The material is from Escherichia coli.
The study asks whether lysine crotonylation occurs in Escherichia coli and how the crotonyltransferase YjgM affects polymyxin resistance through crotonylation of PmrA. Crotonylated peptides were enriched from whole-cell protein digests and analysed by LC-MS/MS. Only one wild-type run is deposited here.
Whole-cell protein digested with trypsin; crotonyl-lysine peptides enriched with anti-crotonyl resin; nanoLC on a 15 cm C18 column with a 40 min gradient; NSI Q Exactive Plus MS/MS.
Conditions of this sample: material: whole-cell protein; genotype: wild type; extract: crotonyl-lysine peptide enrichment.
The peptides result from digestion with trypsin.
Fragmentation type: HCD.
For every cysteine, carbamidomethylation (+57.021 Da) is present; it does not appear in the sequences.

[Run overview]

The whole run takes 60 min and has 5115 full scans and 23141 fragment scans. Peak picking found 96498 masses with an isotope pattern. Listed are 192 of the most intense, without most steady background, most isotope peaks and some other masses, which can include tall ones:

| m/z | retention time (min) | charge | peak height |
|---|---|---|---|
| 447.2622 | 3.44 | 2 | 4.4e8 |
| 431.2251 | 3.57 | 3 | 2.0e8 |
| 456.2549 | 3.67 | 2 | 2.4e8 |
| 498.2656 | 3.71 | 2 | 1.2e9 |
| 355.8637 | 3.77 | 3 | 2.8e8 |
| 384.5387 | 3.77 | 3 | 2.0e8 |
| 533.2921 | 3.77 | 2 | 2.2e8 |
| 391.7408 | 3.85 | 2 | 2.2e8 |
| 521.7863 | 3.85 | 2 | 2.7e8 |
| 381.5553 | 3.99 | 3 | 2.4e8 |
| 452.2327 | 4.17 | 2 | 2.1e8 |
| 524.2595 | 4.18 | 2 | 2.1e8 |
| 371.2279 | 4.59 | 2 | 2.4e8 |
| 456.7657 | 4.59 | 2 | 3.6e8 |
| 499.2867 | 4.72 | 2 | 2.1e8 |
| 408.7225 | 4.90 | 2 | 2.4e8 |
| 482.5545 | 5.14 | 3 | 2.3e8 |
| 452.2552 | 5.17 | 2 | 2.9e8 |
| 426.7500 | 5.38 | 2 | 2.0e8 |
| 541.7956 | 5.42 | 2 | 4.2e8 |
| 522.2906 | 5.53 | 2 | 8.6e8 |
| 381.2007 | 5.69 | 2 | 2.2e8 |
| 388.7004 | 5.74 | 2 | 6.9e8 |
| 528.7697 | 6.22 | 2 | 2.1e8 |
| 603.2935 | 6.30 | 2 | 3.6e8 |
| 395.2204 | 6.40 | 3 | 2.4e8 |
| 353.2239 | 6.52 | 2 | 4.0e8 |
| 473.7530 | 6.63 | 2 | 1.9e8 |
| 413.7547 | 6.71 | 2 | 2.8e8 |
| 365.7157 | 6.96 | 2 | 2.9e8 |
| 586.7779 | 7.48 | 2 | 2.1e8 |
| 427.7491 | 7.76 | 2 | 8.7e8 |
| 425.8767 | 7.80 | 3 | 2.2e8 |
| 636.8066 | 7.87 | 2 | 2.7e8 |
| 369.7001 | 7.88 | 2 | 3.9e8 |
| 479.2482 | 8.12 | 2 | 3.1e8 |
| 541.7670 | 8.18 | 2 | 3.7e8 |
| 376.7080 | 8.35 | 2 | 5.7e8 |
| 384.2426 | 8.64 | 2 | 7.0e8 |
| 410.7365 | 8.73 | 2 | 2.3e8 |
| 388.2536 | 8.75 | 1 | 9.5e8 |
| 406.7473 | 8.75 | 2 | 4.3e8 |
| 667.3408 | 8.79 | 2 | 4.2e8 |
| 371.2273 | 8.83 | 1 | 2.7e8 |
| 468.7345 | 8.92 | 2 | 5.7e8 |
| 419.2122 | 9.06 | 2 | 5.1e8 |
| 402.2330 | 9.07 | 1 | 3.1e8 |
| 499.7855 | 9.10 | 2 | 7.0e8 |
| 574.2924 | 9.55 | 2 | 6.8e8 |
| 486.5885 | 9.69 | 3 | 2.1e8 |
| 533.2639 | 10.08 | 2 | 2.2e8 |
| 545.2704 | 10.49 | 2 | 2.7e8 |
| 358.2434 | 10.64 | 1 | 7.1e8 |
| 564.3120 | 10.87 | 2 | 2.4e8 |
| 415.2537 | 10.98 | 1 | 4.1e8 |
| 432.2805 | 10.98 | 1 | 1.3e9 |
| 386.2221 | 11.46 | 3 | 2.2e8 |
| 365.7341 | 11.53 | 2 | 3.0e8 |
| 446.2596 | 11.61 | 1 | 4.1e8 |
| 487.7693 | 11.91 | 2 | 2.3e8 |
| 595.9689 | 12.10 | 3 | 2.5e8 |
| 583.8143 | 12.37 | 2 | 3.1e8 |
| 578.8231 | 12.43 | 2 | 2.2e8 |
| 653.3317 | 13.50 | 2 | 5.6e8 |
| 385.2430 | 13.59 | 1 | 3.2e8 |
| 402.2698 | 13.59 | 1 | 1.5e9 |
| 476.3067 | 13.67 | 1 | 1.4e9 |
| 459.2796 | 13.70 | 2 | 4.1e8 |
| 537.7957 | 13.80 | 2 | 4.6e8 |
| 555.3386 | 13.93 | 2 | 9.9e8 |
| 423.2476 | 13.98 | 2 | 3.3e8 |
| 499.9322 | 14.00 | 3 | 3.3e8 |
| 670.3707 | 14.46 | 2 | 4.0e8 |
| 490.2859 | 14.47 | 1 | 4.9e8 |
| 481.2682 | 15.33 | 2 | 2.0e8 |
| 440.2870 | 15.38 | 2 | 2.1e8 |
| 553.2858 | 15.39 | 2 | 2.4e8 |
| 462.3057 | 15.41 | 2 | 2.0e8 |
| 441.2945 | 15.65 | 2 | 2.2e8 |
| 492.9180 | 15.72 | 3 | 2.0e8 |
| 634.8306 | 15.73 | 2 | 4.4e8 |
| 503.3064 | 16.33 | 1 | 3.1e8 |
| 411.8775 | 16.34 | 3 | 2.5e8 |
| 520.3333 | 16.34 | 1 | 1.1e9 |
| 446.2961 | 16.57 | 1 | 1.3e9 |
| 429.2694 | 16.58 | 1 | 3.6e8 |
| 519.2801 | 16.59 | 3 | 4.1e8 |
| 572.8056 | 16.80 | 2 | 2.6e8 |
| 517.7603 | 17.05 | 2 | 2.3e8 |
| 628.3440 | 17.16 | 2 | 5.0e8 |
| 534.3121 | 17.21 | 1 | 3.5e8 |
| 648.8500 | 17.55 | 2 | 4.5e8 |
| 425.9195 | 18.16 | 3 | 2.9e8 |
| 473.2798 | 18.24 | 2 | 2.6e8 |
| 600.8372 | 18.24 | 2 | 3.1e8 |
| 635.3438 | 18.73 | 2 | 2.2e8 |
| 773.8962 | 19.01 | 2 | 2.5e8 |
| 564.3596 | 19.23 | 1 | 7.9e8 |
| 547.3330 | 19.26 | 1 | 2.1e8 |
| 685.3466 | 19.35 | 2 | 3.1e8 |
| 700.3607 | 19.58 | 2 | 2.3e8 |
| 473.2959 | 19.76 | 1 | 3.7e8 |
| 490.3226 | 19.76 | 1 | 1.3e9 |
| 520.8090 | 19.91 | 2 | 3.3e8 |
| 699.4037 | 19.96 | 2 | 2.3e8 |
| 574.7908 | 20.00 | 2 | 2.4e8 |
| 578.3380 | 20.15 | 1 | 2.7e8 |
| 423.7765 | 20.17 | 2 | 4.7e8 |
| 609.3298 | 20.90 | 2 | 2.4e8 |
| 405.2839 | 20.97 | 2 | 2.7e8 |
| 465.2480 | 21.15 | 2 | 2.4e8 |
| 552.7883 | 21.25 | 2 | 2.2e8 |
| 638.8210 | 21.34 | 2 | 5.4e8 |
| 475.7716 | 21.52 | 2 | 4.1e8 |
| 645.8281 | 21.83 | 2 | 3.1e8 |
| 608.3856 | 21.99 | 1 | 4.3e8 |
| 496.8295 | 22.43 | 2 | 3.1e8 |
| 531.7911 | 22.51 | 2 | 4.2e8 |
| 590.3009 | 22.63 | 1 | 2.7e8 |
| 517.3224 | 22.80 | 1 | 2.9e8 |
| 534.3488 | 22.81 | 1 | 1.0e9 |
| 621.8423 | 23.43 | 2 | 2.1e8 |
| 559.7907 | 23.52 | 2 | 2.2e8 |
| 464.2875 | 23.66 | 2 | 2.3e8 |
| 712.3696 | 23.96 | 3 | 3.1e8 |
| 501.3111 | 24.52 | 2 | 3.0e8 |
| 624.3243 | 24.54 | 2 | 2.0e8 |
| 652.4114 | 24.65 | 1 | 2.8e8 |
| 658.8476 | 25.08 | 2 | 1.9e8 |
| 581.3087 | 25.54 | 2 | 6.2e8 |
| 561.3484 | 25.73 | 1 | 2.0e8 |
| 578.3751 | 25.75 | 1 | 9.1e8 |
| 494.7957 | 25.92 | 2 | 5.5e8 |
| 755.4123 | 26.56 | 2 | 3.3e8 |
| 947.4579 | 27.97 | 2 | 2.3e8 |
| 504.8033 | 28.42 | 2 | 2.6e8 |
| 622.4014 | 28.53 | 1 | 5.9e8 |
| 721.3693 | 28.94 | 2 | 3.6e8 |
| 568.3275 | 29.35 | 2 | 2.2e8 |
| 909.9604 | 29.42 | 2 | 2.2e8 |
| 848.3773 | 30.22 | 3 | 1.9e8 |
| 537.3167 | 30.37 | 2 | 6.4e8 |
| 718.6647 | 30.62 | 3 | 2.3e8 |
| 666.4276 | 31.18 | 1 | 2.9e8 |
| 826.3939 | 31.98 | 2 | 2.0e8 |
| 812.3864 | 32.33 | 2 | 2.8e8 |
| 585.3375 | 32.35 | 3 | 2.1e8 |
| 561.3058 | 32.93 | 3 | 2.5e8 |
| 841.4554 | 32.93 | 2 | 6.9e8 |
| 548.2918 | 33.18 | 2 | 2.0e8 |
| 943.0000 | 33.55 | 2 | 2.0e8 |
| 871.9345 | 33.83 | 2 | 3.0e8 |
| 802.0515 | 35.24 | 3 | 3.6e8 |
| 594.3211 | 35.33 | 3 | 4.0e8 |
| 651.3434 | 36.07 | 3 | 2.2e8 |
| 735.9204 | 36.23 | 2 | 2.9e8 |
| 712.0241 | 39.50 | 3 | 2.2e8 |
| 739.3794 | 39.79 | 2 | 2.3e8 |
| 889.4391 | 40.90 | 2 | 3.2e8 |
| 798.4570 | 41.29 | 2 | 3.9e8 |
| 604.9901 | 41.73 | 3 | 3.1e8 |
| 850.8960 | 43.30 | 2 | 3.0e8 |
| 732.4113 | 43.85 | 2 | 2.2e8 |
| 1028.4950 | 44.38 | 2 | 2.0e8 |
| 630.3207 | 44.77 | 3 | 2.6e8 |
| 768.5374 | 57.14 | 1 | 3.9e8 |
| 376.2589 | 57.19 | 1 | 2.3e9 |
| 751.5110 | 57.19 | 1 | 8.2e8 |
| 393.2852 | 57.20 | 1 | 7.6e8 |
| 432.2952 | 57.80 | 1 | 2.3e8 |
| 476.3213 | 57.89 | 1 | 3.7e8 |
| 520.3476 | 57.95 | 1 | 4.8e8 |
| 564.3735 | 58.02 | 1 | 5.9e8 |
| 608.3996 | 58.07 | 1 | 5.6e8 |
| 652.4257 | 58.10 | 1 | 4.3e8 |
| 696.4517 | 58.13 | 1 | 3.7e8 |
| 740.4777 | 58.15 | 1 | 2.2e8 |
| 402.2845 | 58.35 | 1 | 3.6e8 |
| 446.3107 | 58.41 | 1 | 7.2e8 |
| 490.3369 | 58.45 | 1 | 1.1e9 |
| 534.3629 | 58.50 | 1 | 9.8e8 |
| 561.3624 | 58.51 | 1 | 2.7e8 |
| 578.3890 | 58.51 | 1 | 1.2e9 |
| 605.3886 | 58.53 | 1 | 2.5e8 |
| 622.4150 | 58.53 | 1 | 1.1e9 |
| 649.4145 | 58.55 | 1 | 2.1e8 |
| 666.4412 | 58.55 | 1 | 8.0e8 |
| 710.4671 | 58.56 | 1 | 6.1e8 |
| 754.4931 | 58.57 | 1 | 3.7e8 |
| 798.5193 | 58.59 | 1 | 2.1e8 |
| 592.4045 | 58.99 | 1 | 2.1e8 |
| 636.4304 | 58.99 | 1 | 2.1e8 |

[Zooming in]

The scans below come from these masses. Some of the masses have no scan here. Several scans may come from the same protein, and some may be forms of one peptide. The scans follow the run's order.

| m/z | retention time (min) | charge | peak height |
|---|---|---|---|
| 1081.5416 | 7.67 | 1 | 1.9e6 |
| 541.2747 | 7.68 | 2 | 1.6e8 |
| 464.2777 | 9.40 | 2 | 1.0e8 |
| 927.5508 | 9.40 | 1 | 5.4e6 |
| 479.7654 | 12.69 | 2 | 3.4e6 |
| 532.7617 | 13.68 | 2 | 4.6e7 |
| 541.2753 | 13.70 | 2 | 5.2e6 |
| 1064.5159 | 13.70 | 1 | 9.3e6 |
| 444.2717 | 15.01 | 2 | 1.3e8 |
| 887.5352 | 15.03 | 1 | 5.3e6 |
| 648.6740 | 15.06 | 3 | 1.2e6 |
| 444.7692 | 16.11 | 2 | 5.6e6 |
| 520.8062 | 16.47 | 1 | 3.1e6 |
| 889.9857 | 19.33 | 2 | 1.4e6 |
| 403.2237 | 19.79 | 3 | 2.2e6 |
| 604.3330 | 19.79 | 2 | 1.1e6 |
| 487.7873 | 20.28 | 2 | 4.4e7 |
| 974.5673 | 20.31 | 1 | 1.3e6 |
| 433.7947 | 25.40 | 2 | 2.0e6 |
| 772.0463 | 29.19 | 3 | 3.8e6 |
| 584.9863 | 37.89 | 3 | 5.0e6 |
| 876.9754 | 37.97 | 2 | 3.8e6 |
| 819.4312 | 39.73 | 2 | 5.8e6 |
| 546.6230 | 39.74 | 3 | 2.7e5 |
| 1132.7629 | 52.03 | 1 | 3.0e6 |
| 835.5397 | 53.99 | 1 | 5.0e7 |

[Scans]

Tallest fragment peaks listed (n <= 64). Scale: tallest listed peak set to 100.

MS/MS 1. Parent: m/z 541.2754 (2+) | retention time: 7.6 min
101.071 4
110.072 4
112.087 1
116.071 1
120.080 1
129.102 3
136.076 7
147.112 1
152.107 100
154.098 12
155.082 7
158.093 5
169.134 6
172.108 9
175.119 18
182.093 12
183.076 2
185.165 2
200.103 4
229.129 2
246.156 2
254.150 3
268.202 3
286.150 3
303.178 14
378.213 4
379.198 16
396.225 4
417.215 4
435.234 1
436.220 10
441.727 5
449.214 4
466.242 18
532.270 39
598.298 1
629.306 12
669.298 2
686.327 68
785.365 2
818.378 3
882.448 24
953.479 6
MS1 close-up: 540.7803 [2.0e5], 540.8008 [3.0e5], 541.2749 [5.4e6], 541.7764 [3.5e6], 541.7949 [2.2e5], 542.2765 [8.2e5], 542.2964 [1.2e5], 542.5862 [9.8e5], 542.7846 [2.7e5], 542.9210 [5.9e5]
Hits:
1. QAK(cr)GYYGAR, 99%
Peak annotations:
mz,ion
101.071,a1
112.087,immonium R-NH3
136.076,immonium Y
158.093,y1-NH3
172.108,a2
175.119,y1
182.093,b2-H2O
183.076,b2-NH3
200.103,b2
229.129,y2-NH3
246.156,y2
254.150,int(K(cr)G)
286.150,y3-NH3
303.178,y3
378.213,b3-H2O
379.198,b3-NH3
396.225,b3
417.215,int(K(cr)GY)
435.234,b4-H2O
436.220,b4-NH3
441.727,y7 2+
449.214,y4-NH3
466.242,y4
532.270,precursor-H2O 2+
598.298,b5-H2O
629.306,y5
669.298,y6-NH3
686.327,y6
818.378,b7-H2O
882.448,y7
953.479,y8

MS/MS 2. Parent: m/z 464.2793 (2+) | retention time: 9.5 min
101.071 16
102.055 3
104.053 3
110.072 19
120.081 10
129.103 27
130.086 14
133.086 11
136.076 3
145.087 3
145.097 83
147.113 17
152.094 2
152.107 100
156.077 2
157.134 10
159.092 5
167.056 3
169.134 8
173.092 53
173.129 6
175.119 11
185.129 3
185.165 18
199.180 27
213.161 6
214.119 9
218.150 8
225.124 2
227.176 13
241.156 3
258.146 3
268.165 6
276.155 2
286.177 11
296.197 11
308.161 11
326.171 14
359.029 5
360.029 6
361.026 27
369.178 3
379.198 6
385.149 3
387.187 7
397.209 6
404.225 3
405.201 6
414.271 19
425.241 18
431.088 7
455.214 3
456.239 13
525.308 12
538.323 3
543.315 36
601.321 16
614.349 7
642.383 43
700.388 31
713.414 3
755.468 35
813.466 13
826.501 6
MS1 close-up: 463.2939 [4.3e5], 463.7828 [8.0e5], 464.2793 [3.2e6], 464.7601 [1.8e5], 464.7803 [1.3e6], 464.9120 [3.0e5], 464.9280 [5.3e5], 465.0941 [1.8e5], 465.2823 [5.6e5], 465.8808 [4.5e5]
Hits:
1. TALVEK(cr)AK, 90%
Peak annotations:
mz,ion
102.055,immonium E
129.103,y1-H2O
130.086,y1-NH3
145.097,a2
147.113,y1
173.092,b2
218.150,y2
268.165,b3-H2O
286.177,b3
379.198,int(EK(cr)A-H2O)
397.209,int(EK(cr)A)
414.271,y3
425.241,int(VEK(cr))
525.308,y4-H2O
538.323,int(LVEK(cr))
543.315,y4
642.383,y5
755.468,y6
826.501,y7

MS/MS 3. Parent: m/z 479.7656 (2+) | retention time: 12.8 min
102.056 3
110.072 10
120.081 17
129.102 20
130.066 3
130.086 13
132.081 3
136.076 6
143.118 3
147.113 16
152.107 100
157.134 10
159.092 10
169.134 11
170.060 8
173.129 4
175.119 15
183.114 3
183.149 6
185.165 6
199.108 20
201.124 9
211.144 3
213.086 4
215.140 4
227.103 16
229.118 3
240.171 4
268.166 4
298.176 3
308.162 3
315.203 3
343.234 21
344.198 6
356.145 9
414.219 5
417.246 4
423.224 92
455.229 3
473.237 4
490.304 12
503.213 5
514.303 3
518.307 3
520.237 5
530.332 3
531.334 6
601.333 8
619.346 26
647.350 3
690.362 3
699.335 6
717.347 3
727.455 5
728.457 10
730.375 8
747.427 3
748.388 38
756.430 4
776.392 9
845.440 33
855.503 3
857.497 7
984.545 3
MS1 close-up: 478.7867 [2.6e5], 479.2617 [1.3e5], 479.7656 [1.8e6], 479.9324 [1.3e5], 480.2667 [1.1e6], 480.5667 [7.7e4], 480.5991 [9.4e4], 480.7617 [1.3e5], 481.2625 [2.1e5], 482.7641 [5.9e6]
Hits:
1. IPEEFK(cr)K, 99%
Peak annotations:
mz,ion
102.056,immonium E
120.081,immonium F
129.102,y1-H2O
130.086,y1-NH3
147.113,y1
183.149,a2
199.108,int(PE-CO)
211.144,b2
227.103,int(PE)
343.234,y2
344.198,int(FK(cr))
356.145,int(PEE)
414.219,y6-H2O 2+
423.224,y6 2+
455.229,int(EFK(cr)-H2O)
473.237,int(EFK(cr))
490.304,y3
503.213,int(PEEF)
601.333,y4-H2O
619.346,y4
699.335,int(PEEFK(cr))
730.375,y5-H2O
748.388,y5
845.440,y6

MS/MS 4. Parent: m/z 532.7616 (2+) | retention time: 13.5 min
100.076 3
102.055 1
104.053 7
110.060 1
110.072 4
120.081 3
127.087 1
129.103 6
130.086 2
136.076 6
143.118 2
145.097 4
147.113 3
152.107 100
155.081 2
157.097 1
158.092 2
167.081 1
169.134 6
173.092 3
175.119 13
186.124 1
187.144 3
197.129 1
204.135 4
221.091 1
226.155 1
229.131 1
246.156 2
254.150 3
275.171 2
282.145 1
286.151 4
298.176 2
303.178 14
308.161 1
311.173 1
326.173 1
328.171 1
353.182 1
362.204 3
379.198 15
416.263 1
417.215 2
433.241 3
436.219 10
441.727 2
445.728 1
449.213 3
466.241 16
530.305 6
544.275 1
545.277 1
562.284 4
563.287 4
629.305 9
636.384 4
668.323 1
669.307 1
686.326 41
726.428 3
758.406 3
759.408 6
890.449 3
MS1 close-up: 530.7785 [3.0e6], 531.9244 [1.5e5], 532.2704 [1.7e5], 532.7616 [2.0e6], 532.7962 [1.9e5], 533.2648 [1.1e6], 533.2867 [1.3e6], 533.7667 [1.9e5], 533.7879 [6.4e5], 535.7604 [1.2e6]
Against scan 1, this peptide measures about 17.03 Da lighter. Recurring here: scan 1's y1, y2, y3, y4, y5, y6 and y7 2+. Shifted by that mass: that scan's b3 to 379.198.
Hits:
1. (pyro)-QAK(cr)GYYGAR, 99%
Peak annotations:
mz,ion
136.076,immonium Y
155.081,a2
158.092,y1-NH3
175.119,y1
229.131,y2-NH3
246.156,y2
286.151,y3-NH3
303.178,y3
379.198,b3
417.215,int(K(cr)GY)
436.219,b4
441.727,y7 2+
449.213,y4-NH3
466.241,y4
629.305,y5
686.326,y6

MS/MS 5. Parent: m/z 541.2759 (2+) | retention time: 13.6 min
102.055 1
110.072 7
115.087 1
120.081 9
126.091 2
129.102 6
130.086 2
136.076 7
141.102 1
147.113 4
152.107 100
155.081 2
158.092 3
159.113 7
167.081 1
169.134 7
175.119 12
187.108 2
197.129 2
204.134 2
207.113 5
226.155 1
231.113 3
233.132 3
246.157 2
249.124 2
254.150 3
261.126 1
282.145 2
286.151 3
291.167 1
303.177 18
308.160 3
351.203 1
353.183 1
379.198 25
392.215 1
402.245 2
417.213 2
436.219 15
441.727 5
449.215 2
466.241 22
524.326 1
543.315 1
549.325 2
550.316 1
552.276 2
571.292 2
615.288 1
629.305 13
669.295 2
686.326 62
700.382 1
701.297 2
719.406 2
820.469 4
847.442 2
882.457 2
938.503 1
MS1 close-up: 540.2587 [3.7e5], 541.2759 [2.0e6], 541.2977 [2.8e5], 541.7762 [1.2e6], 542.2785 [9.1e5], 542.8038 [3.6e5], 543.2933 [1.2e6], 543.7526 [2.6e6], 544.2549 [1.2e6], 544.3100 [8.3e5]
Same precursor as scan 1, but 6 min later. Recurring here: scan 1's y1, y2, y3, y4, y5, y6 and y7 2+.
Hits:
1. QAK(cr)GYYGAR, 99%
Peak annotations:
mz,ion
136.076,immonium Y
158.092,y1-NH3
175.119,y1
226.155,int(K(cr)G-CO)
246.157,y2
254.150,int(K(cr)G)
286.151,y3-NH3
303.177,y3
379.198,b3-NH3
417.213,int(K(cr)GY)
436.219,b4-NH3
441.727,y7 2+
449.215,y4-NH3
466.241,y4
629.305,y5
669.295,y6-NH3
686.326,y6

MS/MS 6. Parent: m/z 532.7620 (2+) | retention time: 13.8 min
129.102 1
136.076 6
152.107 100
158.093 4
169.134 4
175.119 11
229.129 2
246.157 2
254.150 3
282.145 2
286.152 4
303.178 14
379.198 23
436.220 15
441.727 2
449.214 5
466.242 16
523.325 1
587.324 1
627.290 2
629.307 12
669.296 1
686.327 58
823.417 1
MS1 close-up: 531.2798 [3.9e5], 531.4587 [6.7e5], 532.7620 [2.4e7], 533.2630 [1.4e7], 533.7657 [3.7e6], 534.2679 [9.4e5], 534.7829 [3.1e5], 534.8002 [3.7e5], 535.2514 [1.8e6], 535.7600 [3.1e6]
The same precursor as scan 4 and at about the same time. The peaks in common include that scan's b4, y1, y2, y3, y4, y5, y6 and y7 2+.
Hits:
1. (pyro)-QAK(cr)GYYGAR, 99%
Peak annotations:
mz,ion
136.076,immonium Y
158.093,y1-NH3
175.119,y1
229.129,y2-NH3
246.157,y2
254.150,int(K(cr)G)
286.152,y3-NH3
303.178,y3
379.198,b3
436.220,b4
441.727,y7 2+
449.214,y4-NH3
466.242,y4
629.307,y5
669.296,y6-NH3
686.327,y6

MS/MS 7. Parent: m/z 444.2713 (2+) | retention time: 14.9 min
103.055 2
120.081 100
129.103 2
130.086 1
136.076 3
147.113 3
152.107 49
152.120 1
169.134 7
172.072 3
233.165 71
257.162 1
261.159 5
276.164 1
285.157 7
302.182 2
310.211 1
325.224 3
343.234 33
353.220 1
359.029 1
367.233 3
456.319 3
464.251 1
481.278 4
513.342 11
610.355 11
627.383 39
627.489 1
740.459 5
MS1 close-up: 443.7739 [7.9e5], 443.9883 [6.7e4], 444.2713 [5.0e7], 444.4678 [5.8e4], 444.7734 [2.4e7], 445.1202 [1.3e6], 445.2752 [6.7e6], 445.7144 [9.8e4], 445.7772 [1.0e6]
Hits:
1. FINGLK(cr)K, 99%
Peak annotations:
mz,ion
120.081,immonium F
129.103,y1-H2O
130.086,y1-NH3
147.113,y1
172.072,int(NG)
233.165,a2
261.159,b2
285.157,int(ING)
310.211,int(LK(cr))
325.224,y2-H2O
343.234,y2
367.233,int(GLK(cr))
456.319,y3
481.278,int(NGLK(cr))
513.342,y4
610.355,y5-NH3
627.383,y5

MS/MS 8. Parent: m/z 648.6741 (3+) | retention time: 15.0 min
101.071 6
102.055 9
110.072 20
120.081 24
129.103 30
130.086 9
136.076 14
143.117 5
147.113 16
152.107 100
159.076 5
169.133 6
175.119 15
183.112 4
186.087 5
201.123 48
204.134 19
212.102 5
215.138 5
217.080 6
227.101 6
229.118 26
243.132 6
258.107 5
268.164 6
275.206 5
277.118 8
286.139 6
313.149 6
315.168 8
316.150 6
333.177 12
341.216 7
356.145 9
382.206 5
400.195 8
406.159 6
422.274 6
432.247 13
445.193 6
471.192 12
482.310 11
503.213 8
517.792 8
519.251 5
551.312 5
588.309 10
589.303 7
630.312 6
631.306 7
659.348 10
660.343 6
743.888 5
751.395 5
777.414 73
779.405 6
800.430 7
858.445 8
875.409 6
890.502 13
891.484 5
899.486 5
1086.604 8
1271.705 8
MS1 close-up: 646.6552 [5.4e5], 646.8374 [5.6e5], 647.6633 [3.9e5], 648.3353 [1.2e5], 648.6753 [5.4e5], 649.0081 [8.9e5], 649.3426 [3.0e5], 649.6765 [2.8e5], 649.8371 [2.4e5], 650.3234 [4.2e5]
Hits:
1. VEGTASQGQK(cr)IPEEFKK, 99%
Peak annotations:
mz,ion
101.071,immonium Q
102.055,immonium E
120.081,immonium F
129.103,y1-H2O
130.086,y1-NH3
147.113,y1
201.123,a2
229.118,b2
275.206,y2
286.139,b3
356.145,int(PEE)
382.206,int(GQK(cr))
406.159,int(EEF)
422.274,y3
503.213,int(PEEF)
519.251,b10-NH3 2+
551.312,y4
631.306,int(PEEFK)
743.888,y12 2+
777.414,y6
779.405,y13 2+
858.445,y15 2+
890.502,y7
1086.604,y8
1271.705,y10

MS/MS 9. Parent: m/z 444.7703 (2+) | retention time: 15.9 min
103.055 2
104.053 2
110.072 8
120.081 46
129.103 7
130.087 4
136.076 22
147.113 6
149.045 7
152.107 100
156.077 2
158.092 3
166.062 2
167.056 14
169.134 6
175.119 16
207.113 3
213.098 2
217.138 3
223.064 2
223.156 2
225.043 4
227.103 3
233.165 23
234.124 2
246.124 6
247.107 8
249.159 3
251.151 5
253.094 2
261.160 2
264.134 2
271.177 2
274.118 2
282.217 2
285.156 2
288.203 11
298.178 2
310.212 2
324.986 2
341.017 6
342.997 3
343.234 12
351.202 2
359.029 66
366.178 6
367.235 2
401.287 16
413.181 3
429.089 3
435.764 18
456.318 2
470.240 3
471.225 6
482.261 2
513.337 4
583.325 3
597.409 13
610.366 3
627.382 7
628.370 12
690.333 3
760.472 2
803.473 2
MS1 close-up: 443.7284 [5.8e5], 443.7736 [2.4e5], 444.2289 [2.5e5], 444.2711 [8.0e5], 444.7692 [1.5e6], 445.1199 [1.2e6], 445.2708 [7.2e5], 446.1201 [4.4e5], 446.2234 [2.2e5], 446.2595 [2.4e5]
Hits:
1. FINGLK(cr)K with an M+1 precursor, 70%
2. anything else, 30%
Peak annotations:
mz,ion
120.081,immonium F
129.103,y1-H2O
130.087,y1-NH3
147.113,y1
233.165,a2
261.160,b2
285.156,int(ING)
343.234,y2
367.235,int(GLK(cr))
456.318,y3
513.337,y4
627.382,y5

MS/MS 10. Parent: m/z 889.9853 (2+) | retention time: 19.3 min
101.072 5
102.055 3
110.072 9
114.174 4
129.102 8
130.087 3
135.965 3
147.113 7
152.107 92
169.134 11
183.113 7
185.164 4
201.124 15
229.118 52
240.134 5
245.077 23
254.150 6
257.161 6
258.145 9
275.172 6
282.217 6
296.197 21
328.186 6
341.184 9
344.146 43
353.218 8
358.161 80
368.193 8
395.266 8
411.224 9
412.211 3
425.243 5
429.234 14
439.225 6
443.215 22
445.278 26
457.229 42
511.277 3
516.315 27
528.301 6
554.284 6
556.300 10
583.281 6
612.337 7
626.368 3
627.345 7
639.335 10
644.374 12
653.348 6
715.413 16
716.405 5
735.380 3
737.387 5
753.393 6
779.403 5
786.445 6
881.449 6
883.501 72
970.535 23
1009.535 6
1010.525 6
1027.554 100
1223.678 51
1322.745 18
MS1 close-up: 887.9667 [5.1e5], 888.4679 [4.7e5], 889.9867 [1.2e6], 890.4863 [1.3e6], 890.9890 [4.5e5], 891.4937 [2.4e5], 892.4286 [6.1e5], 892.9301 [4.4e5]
Hits:
1. IDEVVK(cr)GSPAAQAGLQK, 99%
Peak annotations:
mz,ion
101.072,immonium Q
102.055,immonium E
129.102,y1-H2O
130.087,y1-NH3
147.113,y1
201.124,a2
229.118,b2
240.134,int(PAA)
245.077,int(DE)
254.150,int(K(cr)G)
257.161,y2-H2O
258.145,y2-NH3
275.172,y2
296.197,int(VK(cr))
328.186,int(EVV)
341.184,int(K(cr)GS)
344.146,int(DEV)
353.218,int(VK(cr)G)
358.161,b3
368.193,int(PAAQ)
395.266,int(VVK(cr))
429.234,a4
439.225,b4-H2O
443.215,int(DEVV)
445.278,y4
457.229,b4
516.315,y5
528.301,a5
556.300,b5
612.337,y12 2+
627.345,y6-NH3
644.374,y6
715.413,y7
786.445,y8
883.501,y9
970.535,y10
1009.535,y11-H2O
1010.525,y11-NH3
1027.554,y11
1223.678,y12
1322.745,y13

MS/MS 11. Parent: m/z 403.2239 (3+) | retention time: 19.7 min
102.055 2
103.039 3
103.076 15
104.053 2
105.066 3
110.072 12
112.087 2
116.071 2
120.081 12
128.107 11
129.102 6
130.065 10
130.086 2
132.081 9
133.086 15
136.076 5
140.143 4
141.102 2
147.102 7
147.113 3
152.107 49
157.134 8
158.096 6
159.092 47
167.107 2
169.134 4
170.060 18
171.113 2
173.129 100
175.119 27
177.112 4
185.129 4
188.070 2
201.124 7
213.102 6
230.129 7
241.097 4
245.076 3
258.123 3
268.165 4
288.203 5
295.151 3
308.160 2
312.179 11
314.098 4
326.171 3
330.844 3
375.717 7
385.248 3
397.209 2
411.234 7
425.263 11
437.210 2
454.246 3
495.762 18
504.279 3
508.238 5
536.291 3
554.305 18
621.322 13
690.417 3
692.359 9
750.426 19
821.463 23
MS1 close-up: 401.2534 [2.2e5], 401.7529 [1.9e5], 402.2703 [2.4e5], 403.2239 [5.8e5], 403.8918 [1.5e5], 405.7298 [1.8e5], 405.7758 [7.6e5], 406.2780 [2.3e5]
Hits:
1. SIWAK(cr)EIHR, 99%
Peak annotations:
mz,ion
102.055,immonium E
110.072,immonium H
112.087,immonium R-NH3
159.092,immonium W
173.129,a2
175.119,y1
201.124,b2
230.129,int(WA-CO)
258.123,int(WA)
268.165,int(AK(cr))
295.151,y2-NH3
308.160,int(K(cr)E-H2O)
312.179,y2
326.171,int(K(cr)E)
375.717,y5 2+
397.209,int(AK(cr)E)
411.234,y6 2+
425.263,y3
454.246,int(WAK(cr))
495.762,y7-NH3 2+
504.279,y7 2+
536.291,y4-H2O
554.305,y4
750.426,y5
821.463,y6

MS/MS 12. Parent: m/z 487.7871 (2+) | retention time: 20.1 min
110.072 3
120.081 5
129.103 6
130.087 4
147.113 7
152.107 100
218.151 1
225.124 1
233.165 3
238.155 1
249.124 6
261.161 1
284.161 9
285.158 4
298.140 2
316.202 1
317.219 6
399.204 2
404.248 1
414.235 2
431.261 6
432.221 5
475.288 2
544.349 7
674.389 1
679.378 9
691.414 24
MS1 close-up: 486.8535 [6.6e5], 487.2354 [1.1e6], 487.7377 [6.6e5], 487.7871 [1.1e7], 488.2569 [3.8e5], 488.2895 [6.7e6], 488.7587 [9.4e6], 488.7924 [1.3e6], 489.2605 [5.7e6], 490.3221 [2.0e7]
Hits:
1. SK(cr)FINGLK, 90%
Peak annotations:
mz,ion
120.081,immonium F
129.103,y1-H2O
130.087,y1-NH3
147.113,y1
284.161,b2
285.158,int(ING)
317.219,y3
414.235,y4-NH3
431.261,y4
432.221,int(FING)
544.349,y5
674.389,y6-NH3
691.414,y6

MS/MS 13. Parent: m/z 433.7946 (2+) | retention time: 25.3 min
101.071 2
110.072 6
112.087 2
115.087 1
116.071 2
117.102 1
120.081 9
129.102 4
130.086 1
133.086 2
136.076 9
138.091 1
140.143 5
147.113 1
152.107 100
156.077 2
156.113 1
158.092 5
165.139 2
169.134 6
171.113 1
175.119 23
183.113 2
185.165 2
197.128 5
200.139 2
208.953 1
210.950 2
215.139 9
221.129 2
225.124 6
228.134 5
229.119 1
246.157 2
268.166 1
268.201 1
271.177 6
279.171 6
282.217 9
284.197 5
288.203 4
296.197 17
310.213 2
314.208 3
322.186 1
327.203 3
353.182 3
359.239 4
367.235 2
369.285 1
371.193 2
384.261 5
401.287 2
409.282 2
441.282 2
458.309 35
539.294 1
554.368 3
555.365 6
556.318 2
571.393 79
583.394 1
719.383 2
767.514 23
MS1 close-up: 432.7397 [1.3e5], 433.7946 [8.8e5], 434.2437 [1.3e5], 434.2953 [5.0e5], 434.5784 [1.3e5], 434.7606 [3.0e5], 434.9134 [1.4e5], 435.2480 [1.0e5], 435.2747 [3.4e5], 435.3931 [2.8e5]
Hits:
1. VK(cr)LGLLR, 99%
Peak annotations:
mz,ion
112.087,immonium R-NH3
158.092,y1-NH3
171.113,int(LG)
175.119,y1
268.201,a2
271.177,y2-NH3
279.171,b2-NH3
282.217,int(K(cr)L-CO)
284.197,int(LGL)
288.203,y2
296.197,b2
310.213,int(K(cr)L)
367.235,int(K(cr)LG)
384.261,y6 2+
401.287,y3
409.282,b3
441.282,y4-NH3
458.309,y4
554.368,y5-NH3
571.393,y5
767.514,y6

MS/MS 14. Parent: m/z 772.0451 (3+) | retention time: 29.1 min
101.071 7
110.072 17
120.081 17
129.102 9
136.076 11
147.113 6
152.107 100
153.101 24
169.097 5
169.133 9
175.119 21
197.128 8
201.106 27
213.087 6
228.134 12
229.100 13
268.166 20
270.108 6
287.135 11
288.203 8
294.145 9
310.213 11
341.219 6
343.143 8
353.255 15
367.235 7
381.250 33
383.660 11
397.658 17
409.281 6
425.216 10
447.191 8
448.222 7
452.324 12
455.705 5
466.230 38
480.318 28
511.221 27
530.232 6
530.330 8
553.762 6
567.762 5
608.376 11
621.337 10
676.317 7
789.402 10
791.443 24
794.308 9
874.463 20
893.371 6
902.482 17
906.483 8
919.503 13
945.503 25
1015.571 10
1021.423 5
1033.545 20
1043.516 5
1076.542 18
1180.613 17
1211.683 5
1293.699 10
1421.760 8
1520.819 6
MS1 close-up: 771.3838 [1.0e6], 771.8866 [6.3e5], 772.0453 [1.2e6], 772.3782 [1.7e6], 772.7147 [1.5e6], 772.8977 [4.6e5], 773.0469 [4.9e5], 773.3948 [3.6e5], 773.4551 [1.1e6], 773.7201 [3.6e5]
Hits:
1. (ac)-M(ox)DMESQKILFALSTPM(ox)EIR, 35%
2. (ac)-MDM(ox)ESQKILFALSTPM(ox)EIR, 30%
3. anything else, 35%
The peaks do not settle the modification site.
Peak annotations, assuming the first:
mz,ion
101.071,immonium Q
120.081,immonium F
175.119,y1
288.203,y2
425.216,y7 2+
511.221,b8 2+
567.762,b9 2+
1021.423,b8
1033.545,y9
1180.613,y10
1293.699,y11

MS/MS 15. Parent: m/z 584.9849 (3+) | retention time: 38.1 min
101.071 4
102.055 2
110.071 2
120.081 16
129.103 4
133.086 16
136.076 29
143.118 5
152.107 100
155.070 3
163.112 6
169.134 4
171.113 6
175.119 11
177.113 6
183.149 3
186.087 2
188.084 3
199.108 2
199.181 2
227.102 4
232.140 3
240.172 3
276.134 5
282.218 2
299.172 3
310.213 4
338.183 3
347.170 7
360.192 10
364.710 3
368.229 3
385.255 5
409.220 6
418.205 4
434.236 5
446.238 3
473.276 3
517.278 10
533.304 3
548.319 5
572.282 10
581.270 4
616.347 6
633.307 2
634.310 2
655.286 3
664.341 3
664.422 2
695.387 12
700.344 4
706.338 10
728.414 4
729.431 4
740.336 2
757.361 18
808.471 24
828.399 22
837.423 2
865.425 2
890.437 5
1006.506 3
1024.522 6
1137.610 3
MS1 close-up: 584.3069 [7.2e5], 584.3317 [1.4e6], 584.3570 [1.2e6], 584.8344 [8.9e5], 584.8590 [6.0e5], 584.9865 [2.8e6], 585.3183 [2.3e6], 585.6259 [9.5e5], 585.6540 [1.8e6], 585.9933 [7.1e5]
Hits:
1. VAFQAVIK(cr)AGQYAYR, 99%
Peak annotations:
mz,ion
101.071,immonium Q
120.081,immonium F
136.076,immonium Y
143.118,a2
171.113,b2
175.119,y1
299.172,int(QAV)
338.183,y2
347.170,int(AFQ)
409.220,y3
446.238,b4
517.278,b5
572.282,y4
616.347,b6
700.344,y5
729.431,b7
740.336,y6-NH3
757.361,y6
828.399,y7
1024.522,y8
1137.610,y9

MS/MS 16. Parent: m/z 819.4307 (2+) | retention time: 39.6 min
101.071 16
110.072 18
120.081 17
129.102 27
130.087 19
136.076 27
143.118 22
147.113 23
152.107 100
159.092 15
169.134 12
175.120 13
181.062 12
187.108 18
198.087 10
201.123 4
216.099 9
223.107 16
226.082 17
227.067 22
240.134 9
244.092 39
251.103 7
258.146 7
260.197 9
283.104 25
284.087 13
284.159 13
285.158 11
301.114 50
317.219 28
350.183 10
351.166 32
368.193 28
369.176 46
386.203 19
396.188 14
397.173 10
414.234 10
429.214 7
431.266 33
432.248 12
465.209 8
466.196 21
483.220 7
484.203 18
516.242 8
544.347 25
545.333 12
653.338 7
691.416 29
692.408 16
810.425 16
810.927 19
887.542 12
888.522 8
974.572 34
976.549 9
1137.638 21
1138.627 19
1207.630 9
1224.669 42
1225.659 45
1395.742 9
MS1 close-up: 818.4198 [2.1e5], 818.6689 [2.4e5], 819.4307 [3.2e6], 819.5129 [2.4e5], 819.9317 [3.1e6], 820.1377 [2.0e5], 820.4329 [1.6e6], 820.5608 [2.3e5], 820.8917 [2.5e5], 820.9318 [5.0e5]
Against scan 12, this peptide measures about 663.29 Da heavier. Shared peaks include scan 12's y1, y3, y4, y5 and y6.
Hits:
1. QN(deam)GISYSK(cr)FINGLK, 90%
Peak annotations:
mz,ion
101.071,a1
120.081,immonium F
129.102,y1-H2O
130.087,y1-NH3
136.076,immonium Y
147.113,y1
201.123,int(IS)
216.099,a2
223.107,int(SY-CO)
226.082,b2-H2O
227.067,b2-NH3
240.134,int(GIS-H2O)
244.092,b2
251.103,int(SY)
258.146,int(GIS)
260.197,y2
283.104,b3-H2O
284.087,b3-NH3
284.159,int(SK(cr))
285.158,int(ING)
301.114,b3
317.219,y3
396.188,b4-H2O
397.173,b4-NH3
414.234,y4-NH3
431.266,y4
483.220,b5-H2O
484.203,b5-NH3
544.347,y5
691.416,y6
810.425,precursor-H2O 2+
810.927,precursor-NH3 2+
887.542,y7
974.572,y8
1137.638,y9
1207.630,y10-NH3
1224.669,y10

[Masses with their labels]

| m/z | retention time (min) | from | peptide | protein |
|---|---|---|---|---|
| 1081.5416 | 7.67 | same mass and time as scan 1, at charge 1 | QAK(cr)GYYGAR | rplT |
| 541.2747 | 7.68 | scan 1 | QAK(cr)GYYGAR | rplT |
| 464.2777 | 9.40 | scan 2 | TALVEK(cr)AK | rplT |
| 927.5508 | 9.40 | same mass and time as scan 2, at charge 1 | TALVEK(cr)AK | rplT |
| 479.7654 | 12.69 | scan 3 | IPEEFK(cr)K | degQ |
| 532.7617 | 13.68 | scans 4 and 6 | (pyro)-QAK(cr)GYYGAR | rplT |
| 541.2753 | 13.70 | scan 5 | QAK(cr)GYYGAR | rplT |
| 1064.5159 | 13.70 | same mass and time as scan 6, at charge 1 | (pyro)-QAK(cr)GYYGAR | rplT |
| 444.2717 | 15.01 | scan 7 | FINGLK(cr)K | rplT |
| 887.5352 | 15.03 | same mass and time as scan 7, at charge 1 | FINGLK(cr)K | rplT |
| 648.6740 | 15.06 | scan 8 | VEGTASQGQK(cr)IPEEFKK | degQ |
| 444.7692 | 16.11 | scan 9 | FINGLK(cr)K with an M+1 precursor (uncertain) | rplT, if the peptide is right |
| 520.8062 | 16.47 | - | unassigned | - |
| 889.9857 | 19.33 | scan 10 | IDEVVK(cr)GSPAAQAGLQK | degQ |
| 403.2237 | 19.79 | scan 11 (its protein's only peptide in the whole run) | SIWAK(cr)EIHR | yadH (rests on one peptide) |
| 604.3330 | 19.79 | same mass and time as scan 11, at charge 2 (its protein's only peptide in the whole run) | SIWAK(cr)EIHR | yadH (rests on one peptide) |
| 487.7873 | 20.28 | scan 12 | SK(cr)FINGLK | rplT |
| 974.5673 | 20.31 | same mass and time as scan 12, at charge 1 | SK(cr)FINGLK | rplT |
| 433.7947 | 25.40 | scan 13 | VK(cr)LGLLR | degQ |
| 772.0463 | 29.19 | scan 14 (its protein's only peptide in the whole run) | (ac)-M(ox)DMESQKILFALSTPM(ox)EIR (only a guess) | ybeR, if the peptide is right (rests on one peptide) |
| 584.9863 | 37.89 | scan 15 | VAFQAVIK(cr)AGQYAYR | rplT |
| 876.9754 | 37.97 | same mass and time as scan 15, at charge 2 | VAFQAVIK(cr)AGQYAYR | rplT |
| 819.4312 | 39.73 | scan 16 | QN(deam)GISYSK(cr)FINGLK | rplT |
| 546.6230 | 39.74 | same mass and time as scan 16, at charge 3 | QN(deam)GISYSK(cr)FINGLK | rplT |
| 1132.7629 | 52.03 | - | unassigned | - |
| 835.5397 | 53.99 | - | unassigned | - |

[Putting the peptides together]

- Scans 1, 2, 4, 5, 6, 7, 12, 15 and 16: 6 peptides of Large ribosomal subunit protein bL20 (rplT, P0A7L5). These scans cover residues 20-28, 34-48, 71-85 and 107-114 of its 118 residues. Scan 9 may belong here too.
- Scans 3, 8, 10 and 13: 4 peptides of Periplasmic pH-dependent serine endoprotease DegQ (degQ, P39099). These scans cover residues 58-74, 341-347 and 394-410 of its 455 residues.